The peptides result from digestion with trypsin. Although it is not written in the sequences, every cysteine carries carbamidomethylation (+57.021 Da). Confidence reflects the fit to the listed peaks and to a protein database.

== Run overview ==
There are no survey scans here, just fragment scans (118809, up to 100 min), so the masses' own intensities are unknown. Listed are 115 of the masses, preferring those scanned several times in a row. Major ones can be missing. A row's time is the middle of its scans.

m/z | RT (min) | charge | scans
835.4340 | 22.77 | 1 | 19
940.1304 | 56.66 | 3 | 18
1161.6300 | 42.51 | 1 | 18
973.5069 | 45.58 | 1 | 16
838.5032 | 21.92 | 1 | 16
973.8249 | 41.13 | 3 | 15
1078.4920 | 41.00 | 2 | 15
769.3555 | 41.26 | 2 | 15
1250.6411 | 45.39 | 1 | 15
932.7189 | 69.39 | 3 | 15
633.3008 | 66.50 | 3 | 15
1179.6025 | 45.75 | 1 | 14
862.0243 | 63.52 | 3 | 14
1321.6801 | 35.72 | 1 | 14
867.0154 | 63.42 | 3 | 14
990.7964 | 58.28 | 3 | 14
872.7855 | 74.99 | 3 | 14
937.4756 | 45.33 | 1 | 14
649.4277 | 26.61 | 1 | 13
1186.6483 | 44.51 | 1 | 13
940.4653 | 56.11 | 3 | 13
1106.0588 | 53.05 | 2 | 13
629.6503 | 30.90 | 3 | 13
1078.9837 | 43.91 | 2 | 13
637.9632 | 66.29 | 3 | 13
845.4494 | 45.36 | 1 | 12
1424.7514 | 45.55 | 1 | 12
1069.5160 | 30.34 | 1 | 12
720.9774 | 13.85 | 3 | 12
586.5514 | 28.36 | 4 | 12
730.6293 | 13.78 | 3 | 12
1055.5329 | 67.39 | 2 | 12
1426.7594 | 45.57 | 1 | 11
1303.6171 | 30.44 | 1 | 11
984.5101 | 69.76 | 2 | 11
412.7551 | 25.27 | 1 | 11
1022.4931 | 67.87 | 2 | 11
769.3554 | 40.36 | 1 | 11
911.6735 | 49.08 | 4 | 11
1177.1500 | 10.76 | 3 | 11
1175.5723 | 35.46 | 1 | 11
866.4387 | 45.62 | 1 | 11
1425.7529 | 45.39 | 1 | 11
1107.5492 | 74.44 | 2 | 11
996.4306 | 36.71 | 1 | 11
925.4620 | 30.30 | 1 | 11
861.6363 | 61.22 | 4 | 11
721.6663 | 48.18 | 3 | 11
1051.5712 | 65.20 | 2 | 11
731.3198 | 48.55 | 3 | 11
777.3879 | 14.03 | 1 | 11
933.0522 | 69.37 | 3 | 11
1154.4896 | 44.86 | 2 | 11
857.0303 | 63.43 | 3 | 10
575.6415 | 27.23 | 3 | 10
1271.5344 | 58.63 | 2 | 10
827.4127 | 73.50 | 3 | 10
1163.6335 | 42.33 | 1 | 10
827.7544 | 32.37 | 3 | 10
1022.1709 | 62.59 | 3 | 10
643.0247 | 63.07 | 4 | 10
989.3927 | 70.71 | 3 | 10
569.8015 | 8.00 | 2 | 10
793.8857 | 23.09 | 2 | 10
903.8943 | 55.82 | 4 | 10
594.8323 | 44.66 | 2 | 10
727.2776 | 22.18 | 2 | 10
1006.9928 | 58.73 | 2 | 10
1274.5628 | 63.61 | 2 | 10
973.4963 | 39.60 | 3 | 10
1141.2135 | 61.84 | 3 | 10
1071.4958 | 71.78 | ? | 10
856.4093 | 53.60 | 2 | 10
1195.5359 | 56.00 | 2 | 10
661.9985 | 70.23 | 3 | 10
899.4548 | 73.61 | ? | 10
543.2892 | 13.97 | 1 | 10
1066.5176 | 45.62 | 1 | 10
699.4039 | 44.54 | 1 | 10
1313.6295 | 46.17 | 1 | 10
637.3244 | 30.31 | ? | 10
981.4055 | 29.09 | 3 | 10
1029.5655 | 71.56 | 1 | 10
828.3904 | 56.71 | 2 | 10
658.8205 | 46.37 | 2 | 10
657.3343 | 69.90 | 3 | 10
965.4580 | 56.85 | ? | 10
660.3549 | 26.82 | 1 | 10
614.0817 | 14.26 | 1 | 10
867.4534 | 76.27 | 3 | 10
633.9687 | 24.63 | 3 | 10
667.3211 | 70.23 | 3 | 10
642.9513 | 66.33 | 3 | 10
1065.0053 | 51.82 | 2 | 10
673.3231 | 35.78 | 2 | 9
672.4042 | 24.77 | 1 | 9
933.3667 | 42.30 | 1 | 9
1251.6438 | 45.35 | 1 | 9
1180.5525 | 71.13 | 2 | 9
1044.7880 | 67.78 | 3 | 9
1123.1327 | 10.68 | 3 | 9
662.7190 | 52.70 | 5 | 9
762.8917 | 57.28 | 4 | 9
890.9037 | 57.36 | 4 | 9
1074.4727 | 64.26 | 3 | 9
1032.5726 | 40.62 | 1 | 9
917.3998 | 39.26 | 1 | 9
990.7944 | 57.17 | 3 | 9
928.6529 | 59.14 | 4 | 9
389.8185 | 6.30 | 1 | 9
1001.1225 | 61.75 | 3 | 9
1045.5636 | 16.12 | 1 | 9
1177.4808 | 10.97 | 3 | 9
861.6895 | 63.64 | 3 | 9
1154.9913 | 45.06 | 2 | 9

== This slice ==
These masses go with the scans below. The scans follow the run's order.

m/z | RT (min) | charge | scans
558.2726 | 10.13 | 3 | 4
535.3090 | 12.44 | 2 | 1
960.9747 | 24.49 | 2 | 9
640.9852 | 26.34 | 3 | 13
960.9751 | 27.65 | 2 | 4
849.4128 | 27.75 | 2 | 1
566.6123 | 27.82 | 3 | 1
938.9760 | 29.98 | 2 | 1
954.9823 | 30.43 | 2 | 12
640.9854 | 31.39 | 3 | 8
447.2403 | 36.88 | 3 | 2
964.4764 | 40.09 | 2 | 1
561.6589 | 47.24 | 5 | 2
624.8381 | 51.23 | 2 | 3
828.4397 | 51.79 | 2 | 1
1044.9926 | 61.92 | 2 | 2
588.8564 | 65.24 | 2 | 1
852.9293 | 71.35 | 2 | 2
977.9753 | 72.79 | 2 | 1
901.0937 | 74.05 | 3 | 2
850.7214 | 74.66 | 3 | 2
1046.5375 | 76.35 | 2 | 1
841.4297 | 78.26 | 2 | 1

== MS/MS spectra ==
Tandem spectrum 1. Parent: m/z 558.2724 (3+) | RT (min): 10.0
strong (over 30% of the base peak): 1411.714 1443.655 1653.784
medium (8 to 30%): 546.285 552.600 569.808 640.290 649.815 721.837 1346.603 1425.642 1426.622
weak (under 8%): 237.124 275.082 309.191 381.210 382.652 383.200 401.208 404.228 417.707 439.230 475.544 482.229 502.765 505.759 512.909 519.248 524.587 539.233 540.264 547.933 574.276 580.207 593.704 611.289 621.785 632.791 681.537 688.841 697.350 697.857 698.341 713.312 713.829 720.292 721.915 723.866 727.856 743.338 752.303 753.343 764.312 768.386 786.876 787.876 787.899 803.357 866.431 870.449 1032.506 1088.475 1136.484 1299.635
Sequence: none found

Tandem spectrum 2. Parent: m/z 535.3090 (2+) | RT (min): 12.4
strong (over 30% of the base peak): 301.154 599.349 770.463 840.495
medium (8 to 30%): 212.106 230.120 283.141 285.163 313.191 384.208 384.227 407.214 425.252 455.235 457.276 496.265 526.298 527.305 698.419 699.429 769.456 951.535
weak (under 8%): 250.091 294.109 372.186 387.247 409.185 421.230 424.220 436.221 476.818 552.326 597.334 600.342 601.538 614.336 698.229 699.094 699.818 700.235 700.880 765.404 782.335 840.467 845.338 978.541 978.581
Sequence: TQAAVAAAAAPK
ID confidence: fairly confident, 90%
Identified fragments:
y10: 840.495
y7: 599.349
b3: 301.154
precursor-H2O(2+): 526.298
y8: 698.419
y11-NH3: 951.535
y9: 769.456
b2-H2O: 212.106
b3-H2O: 283.141
y5: 457.276
b4: 372.186

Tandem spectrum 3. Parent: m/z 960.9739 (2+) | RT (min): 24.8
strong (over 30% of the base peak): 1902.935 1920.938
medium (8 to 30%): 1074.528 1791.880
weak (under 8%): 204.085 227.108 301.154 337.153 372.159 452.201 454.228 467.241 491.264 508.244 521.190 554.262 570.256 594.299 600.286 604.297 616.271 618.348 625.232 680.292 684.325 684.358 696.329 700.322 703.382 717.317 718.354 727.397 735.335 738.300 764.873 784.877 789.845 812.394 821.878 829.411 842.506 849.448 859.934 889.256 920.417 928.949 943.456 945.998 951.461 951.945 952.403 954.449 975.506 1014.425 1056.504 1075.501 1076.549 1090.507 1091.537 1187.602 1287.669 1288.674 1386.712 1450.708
Sequence: not identified

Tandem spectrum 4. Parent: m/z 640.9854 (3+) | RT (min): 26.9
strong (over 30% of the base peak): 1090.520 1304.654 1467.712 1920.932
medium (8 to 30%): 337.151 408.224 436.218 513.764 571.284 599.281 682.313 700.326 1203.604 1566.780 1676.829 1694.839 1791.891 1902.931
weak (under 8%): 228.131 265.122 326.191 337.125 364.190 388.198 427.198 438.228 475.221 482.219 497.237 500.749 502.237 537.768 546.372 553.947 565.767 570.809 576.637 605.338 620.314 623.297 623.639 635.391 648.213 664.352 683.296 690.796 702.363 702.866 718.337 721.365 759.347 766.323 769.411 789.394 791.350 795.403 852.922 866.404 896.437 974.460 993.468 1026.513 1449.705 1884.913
Sequence: EPQVYTLPPSREEM[+15.9949]TK
ID confidence: confident, 99%
Identified fragments:
y12: 1467.712
y9: 1090.520
y11: 1304.654
precursor: 1920.932
y10: 1203.604
b3-H2O: 337.151
y14: 1694.839
y13: 1566.780
b4-H2O: 436.218
y15: 1791.891
b6-H2O: 700.326
b5-H2O: 599.281
y14-H2O: 1676.829
y12-H2O: 1449.705
y8(2+): 497.237
y9-CH4SO: 1026.513
y8: 993.468
b6: 718.337

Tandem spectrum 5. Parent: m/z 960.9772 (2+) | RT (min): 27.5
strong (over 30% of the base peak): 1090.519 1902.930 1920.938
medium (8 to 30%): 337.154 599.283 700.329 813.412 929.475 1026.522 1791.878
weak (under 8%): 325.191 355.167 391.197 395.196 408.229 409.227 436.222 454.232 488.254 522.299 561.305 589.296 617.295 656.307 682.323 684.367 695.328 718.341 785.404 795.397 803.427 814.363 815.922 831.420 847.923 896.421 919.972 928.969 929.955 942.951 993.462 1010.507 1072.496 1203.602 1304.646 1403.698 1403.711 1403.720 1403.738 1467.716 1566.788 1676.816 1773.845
The same neutral mass as scan 4, in a different charge state. Recurring here: scan 4's b6, y8, y9, y10, y11, y12, y13 and y15.
Sequence: EPQVYTLPPSREEM[+15.9949]TK
ID confidence: confident, 99%
Identified fragments:
precursor: 1920.938
y9: 1090.519
y9-CH4SO: 1026.522
b7-H2O: 813.412
b6-H2O: 700.329
b5-H2O: 599.283
b3-H2O: 337.154
y15: 1791.878
y8-CH4SO: 929.475
b4: 454.232
b7: 831.420
y11: 1304.646
b4-H2O: 436.222
y10: 1203.602
b5: 617.295
y9-H2O: 1072.496
b3: 355.167
y12: 1467.716
precursor-CH4SO(2+): 928.969
y8: 993.462
b6: 718.341
a5: 589.296
y13: 1566.788
y14-H2O: 1676.816
y7: 896.421
y3: 395.196
a7: 803.427
int(PQVY): 488.254
y14(2+): 847.923
int(QVY): 391.197
y12-CH4SO: 1403.720
y14-CH4SO(2+): 815.922

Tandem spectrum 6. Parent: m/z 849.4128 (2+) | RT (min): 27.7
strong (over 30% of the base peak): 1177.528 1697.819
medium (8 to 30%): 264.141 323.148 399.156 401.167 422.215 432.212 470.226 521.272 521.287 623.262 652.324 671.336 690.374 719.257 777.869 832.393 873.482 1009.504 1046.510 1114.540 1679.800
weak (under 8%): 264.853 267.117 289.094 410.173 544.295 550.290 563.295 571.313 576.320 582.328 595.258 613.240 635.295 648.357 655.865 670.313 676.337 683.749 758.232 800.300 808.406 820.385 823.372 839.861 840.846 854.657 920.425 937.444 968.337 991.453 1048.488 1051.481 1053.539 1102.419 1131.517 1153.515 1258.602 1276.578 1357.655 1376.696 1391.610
Sequence: NHAVVMPDADVDSTVK
ID confidence: fairly confident, 90%
Identified fragments:
precursor: 1697.819
y11: 1177.528
b4: 422.215
b5: 521.287
y10: 1046.510
b6: 652.324
b3: 323.148
int(DADV): 401.167
y13-H2O: 1357.655
b6-NH3: 635.295
b11-H2O: 1131.517
y12-H2O: 1258.602
y6: 648.357

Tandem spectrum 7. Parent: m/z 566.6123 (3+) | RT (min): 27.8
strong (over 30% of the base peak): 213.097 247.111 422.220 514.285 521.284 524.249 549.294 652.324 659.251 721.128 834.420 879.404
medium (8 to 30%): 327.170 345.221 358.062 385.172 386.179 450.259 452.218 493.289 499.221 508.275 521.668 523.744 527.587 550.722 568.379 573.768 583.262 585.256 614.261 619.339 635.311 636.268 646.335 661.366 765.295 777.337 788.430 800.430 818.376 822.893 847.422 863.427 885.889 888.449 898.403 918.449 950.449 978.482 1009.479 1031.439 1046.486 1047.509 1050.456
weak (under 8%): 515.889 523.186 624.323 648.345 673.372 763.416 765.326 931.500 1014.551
The same neutral mass as scan 6, in a different charge state and at about the same time. Recurring here: scan 6's b4, b5, b6 and y6.
Sequence: NHAVVMPDADVDSTVK
ID confidence: fairly confident, 90%
Identified fragments:
y8: 834.420
b6: 652.324
b5: 521.284
b4: 422.220
y5: 549.294
a5: 493.289
y10(2+): 523.744
y10: 1046.486
b10: 1050.456
y6: 648.345

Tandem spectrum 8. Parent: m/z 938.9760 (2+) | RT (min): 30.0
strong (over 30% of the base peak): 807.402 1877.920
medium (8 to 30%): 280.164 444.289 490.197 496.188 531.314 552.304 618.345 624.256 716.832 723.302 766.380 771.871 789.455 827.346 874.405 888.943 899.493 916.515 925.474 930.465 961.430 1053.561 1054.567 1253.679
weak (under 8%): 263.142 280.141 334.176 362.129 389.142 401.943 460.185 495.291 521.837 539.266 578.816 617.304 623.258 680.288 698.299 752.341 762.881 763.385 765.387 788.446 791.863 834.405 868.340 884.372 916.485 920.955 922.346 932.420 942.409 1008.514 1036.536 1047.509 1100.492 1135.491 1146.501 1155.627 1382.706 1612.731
Sequence: not identified
Some peaks fit a peptide that may have been co-isolated: VYACEVTHQGLSSPVTK, 2+, precursor 938.46. Ions: b3 334.176, y5 531.314, y6 618.345, y8 788.446, y9 916.515, y12 1253.679

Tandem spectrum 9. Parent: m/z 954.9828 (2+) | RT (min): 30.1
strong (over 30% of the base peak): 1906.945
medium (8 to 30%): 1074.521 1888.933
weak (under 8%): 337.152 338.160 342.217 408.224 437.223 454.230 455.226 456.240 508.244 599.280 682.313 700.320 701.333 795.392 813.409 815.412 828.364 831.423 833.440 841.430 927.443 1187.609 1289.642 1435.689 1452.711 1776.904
Sequence: MKETQKSIYYITGESK selected as M+3
ID confidence: tentative, 45%
Lower-ranked matches: MKETQ[+0.9840]KSIYYITGESK selected as M+2 - doubtful, 10%
A deamidated peptide is hard to tell from a heavier isotope of the unmodified one.
Identified fragments (best match):
b7-H2O: 815.412

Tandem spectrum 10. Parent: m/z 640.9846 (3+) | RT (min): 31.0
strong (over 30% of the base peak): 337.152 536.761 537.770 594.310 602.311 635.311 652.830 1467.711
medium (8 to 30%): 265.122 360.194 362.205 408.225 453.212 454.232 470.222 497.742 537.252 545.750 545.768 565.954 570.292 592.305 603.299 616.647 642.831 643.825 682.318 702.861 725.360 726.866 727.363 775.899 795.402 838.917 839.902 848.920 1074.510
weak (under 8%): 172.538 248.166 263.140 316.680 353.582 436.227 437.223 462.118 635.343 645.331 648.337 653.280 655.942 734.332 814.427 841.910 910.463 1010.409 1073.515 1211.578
Sequence: EPQVYTLPPSREEM[+15.9949]TK
ID confidence: doubtful, 35%
Identified fragments:
b3-H2O: 337.152
y12: 1467.711
y11(2+): 652.830
y10(2+): 602.311
precursor-NH3(3+): 635.311
y9-H2O(2+): 536.761
y12-H2O(2+): 725.360
y9-NH3(2+): 537.252
y9(2+): 545.768
y11-H2O(2+): 643.825
y14-H2O(2+): 838.917
b4: 454.232
b4-H2O: 436.227
y5: 653.280
int(VY): 263.140
b8-H2O: 910.463

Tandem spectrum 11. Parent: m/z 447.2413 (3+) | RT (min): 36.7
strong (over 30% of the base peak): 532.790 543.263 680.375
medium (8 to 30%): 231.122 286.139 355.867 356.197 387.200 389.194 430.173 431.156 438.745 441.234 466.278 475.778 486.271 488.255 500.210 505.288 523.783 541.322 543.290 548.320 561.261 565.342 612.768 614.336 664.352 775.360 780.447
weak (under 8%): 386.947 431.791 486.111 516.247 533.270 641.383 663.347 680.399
Sequence: QFN[+0.9840]GLVDVYRK
ID confidence: fairly confident, 95%
Identified fragments:
y9(2+): 532.790
y5: 680.375
b5-H2O: 543.263
y4: 565.342
int(N[+0.9840]GL): 286.139
b4-H2O: 430.173
y3: 466.278
y9-H2O(2+): 523.783
precursor-H2O(3+): 441.234
b7: 775.360
b5: 561.261
b4-NH3: 431.156
y4-NH3: 548.320
y5-NH3: 663.347
a5: 533.270

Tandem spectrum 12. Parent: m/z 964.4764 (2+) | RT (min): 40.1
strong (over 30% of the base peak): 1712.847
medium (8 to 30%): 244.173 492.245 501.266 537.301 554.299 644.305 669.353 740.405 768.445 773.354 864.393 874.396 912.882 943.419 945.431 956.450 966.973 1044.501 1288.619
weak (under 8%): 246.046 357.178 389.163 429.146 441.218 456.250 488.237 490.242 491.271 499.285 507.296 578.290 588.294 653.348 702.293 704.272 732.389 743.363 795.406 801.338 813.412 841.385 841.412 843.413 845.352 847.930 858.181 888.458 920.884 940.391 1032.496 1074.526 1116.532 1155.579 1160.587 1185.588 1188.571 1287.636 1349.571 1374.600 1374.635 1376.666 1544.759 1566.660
Sequence: SQPAGLSTAAVATEGMPDPK
ID confidence: confident, 99%
Identified fragments:
y18: 1712.847
y8: 874.396
y9: 945.431
y6: 644.305
b6: 554.299
y7: 773.354
y10: 1044.501
y18-H2O(2+): 847.930
b5: 441.218
y4: 456.250
y14: 1374.635
b9: 813.412
b9-H2O: 795.406
b13: 1155.579
y13: 1287.636
y16: 1544.759

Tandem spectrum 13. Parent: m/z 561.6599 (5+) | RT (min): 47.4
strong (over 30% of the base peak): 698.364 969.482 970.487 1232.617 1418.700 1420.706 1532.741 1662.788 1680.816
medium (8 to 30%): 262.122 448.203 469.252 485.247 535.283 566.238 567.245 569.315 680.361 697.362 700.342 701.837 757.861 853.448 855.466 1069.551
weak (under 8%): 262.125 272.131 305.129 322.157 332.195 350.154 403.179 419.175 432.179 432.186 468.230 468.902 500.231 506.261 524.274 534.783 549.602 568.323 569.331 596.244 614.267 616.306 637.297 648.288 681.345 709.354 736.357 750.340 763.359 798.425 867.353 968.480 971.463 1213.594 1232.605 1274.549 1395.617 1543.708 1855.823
Sequence: DVSQEDPEVQFNWYVDGVEVHNAK
ID confidence: fairly confident, 90%
Identified fragments:
y8: 853.448
y4: 469.252
y6: 697.362
y12-NH3(2+): 700.342
y11-NH3: 1213.594
y5: 568.323
y3: 332.195
y9: 968.480
b11: 1274.549

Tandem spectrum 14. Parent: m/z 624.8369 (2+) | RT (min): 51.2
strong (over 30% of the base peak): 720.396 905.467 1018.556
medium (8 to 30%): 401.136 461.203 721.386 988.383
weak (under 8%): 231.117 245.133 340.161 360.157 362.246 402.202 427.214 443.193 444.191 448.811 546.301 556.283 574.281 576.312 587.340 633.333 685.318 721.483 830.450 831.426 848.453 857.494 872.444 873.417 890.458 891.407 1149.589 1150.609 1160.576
Sequence: VMIGQPFDTIK
ID confidence: confident, 99%
Identified fragments:
y6: 720.396
y8: 905.467
y9: 1018.556
int(PFDT): 461.203
y7-NH3: 831.426
y10: 1149.589
int(PFD): 360.157
b2: 231.117
y7: 848.453
y7-H2O: 830.450
int(MI): 245.133

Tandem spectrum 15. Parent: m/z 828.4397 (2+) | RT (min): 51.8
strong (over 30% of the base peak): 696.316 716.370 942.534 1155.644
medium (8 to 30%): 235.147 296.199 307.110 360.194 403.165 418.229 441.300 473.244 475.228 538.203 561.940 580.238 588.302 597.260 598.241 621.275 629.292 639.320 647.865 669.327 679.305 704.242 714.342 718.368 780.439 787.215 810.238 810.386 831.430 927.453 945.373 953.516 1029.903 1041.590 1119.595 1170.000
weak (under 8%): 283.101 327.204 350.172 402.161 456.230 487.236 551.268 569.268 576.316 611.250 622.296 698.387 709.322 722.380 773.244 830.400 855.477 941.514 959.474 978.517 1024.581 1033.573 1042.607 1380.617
Sequence: TVDNANVLLQIDNAR
ID confidence: confident, 99%
Identified fragments:
y8: 942.534
y6: 716.370
y10: 1155.644
b6-NH3: 598.241
b7: 714.342
y4: 475.228
y5: 588.302
y3: 360.194
y9: 1041.590
b6-H2O: 597.260
b8-NH3: 810.386
int(NVL): 327.204
y9-NH3: 1024.581

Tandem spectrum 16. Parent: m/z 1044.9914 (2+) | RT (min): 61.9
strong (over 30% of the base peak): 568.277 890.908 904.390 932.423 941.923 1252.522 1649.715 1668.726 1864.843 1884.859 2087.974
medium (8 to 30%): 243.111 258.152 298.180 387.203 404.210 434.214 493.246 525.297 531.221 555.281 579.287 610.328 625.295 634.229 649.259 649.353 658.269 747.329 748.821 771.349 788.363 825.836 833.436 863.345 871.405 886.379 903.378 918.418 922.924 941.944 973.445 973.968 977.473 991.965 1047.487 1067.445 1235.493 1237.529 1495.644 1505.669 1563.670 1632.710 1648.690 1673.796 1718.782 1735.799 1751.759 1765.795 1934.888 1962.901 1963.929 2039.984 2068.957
Sequence: no peptide assigned

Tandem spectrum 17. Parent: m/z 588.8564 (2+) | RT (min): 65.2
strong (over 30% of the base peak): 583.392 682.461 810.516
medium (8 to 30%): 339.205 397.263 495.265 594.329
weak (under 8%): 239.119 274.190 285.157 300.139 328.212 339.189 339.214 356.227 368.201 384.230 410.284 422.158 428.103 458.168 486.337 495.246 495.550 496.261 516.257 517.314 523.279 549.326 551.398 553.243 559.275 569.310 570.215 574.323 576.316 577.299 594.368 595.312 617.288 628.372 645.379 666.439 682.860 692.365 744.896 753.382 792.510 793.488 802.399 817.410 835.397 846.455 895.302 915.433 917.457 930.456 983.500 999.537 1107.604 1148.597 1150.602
Sequence: [-17.0265]-QVGVQVPLVVR
ID confidence: confident, 99%
Identified fragments:
y5: 583.392
y6: 682.461
y7: 810.516
b5: 495.265
b6: 594.329
y2: 274.190
y7-NH3: 793.488
int(GVQ): 285.157
y3-NH3: 356.227
y4: 486.337
b6-NH3: 577.299
b6-H2O: 576.316

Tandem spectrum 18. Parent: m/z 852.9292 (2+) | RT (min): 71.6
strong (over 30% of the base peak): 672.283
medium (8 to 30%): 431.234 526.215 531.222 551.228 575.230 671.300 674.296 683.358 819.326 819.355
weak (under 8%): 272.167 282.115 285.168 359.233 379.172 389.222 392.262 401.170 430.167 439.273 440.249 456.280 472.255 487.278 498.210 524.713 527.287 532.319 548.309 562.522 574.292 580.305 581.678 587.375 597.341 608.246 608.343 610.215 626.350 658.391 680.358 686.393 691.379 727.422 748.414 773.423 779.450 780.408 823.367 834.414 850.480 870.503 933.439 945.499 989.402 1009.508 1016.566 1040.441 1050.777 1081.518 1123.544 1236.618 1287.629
Sequence: TVAAPSVFIFPPSDEQ
ID confidence: fairly confident, 90%
Identified fragments:
y6: 672.283
y7: 819.355
y5: 575.230
int(PPSDE): 526.215
b6: 527.287
b7: 626.350
int(PSVFIF): 691.379
b5: 440.249
b7-H2O: 608.343
b8: 773.423

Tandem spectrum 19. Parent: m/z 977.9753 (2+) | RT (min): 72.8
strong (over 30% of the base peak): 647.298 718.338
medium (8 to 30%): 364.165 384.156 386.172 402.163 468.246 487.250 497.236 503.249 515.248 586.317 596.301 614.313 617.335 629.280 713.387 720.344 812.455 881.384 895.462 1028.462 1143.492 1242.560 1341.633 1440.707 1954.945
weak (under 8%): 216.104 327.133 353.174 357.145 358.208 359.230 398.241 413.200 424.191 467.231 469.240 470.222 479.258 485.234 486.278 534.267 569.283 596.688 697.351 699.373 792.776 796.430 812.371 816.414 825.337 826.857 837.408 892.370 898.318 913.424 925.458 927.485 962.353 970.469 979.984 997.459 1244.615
Sequence: ESQGLVVVDFYAPWCGK
ID confidence: confident, 99%
Identified fragments:
y5: 647.298
y6: 718.338
y9: 1143.492
y10: 1242.560
b7: 713.387
a6: 586.317
b4-H2O: 384.156
b5: 515.248
b6-H2O: 596.301
b5-H2O: 497.236
y12: 1440.707
b6: 614.313
precursor: 1954.945
y7: 881.384
a5: 487.250
b4: 402.163
y8: 1028.462
y11: 1341.633
y3: 364.165
b8: 812.455
b9: 927.485
b3-H2O: 327.133
int(QGLV): 398.241

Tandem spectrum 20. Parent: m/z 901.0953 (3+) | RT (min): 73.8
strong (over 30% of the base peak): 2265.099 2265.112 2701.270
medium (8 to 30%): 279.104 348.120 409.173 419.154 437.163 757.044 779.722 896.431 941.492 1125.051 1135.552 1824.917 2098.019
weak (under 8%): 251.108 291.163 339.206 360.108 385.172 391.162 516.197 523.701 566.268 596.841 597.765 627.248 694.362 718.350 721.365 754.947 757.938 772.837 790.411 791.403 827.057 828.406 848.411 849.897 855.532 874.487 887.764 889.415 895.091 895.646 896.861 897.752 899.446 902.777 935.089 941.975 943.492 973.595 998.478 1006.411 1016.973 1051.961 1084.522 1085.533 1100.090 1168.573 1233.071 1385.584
Sequence: YDSAPATDGSGTALGWTVAWKNNYR
ID confidence: fairly confident, 90%
Identified fragments:
precursor: 2701.270
y21: 2265.099
b4-H2O: 419.154
b4: 437.163
a4: 409.173
b3-H2O: 348.120
y22(2+): 1168.573
y18(2+): 998.478
y5: 694.362
y4: 566.268
precursor-H2O(3+): 895.091
y20(2+): 1084.522

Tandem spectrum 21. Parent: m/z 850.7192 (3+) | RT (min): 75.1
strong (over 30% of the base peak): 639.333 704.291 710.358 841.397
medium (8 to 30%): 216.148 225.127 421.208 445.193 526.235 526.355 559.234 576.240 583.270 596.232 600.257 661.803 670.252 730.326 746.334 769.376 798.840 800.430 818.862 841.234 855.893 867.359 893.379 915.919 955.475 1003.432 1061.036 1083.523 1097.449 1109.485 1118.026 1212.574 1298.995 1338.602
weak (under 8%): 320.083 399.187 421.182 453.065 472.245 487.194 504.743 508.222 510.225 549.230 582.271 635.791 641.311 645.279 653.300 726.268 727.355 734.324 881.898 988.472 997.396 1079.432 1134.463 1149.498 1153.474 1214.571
Sequence: no confident match

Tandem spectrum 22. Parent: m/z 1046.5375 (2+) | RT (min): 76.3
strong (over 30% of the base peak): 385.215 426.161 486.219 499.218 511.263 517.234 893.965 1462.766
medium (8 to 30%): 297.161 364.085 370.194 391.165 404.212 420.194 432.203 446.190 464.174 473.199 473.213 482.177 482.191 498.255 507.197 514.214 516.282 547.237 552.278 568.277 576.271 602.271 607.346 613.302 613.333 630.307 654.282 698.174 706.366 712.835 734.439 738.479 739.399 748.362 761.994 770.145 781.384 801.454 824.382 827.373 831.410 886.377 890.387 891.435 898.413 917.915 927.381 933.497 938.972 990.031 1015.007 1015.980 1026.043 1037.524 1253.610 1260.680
Sequence: TDVNSLPLSLDLSWFEQK
ID confidence: tentative, 40%
Identified fragments:
y12: 1462.766
b5: 517.234
b5-H2O: 499.218
y6: 824.382
y3: 404.212
precursor-H2O(2+): 1037.524
b6: 630.307

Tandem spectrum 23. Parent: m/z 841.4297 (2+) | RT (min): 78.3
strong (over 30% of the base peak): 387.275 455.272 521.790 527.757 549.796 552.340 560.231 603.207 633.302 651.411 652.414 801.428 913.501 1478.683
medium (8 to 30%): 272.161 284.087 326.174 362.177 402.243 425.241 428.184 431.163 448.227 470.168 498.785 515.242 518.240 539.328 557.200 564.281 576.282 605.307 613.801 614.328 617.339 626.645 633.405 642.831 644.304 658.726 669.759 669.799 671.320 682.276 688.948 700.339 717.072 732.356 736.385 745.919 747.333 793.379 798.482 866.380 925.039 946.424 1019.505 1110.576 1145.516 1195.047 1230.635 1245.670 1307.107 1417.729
Sequence: VPVEIIFDQGFGDVF
ID confidence: leaning, 75%
Identified fragments:
b8: 913.501
b6: 651.411
b4: 425.241
b6-H2O: 633.405
y3-H2O: 362.177
b7: 798.482
y8-H2O: 866.380
b11: 1245.670

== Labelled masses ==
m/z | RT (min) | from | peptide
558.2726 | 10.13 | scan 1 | unknown
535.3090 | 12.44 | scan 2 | TQAAVAAAAAPK
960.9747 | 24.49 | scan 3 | unknown
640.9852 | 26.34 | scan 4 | EPQVYTLPPSREEM[+15.9949]TK
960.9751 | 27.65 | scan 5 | EPQVYTLPPSREEM[+15.9949]TK
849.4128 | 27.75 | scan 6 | NHAVVMPDADVDSTVK
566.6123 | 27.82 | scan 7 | NHAVVMPDADVDSTVK
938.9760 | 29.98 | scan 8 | unknown
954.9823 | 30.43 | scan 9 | MKETQKSIYYITGESK selected as M+3 (only a guess)
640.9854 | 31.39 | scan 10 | EPQVYTLPPSREEM[+15.9949]TK (only a guess)
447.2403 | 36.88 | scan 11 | QFN[+0.9840]GLVDVYRK
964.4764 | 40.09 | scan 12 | SQPAGLSTAAVATEGMPDPK
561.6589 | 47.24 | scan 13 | DVSQEDPEVQFNWYVDGVEVHNAK
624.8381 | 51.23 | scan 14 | VMIGQPFDTIK
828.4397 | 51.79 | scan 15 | TVDNANVLLQIDNAR
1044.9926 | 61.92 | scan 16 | unknown
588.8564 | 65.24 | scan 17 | [-17.0265]-QVGVQVPLVVR
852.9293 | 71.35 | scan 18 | TVAAPSVFIFPPSDEQ
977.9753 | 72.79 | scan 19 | ESQGLVVVDFYAPWCGK
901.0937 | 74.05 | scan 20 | YDSAPATDGSGTALGWTVAWKNNYR
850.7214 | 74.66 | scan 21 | unknown
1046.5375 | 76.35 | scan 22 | TDVNSLPLSLDLSWFEQK (only a guess)
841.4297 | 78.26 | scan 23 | VPVEIIFDQGFGDVF (uncertain)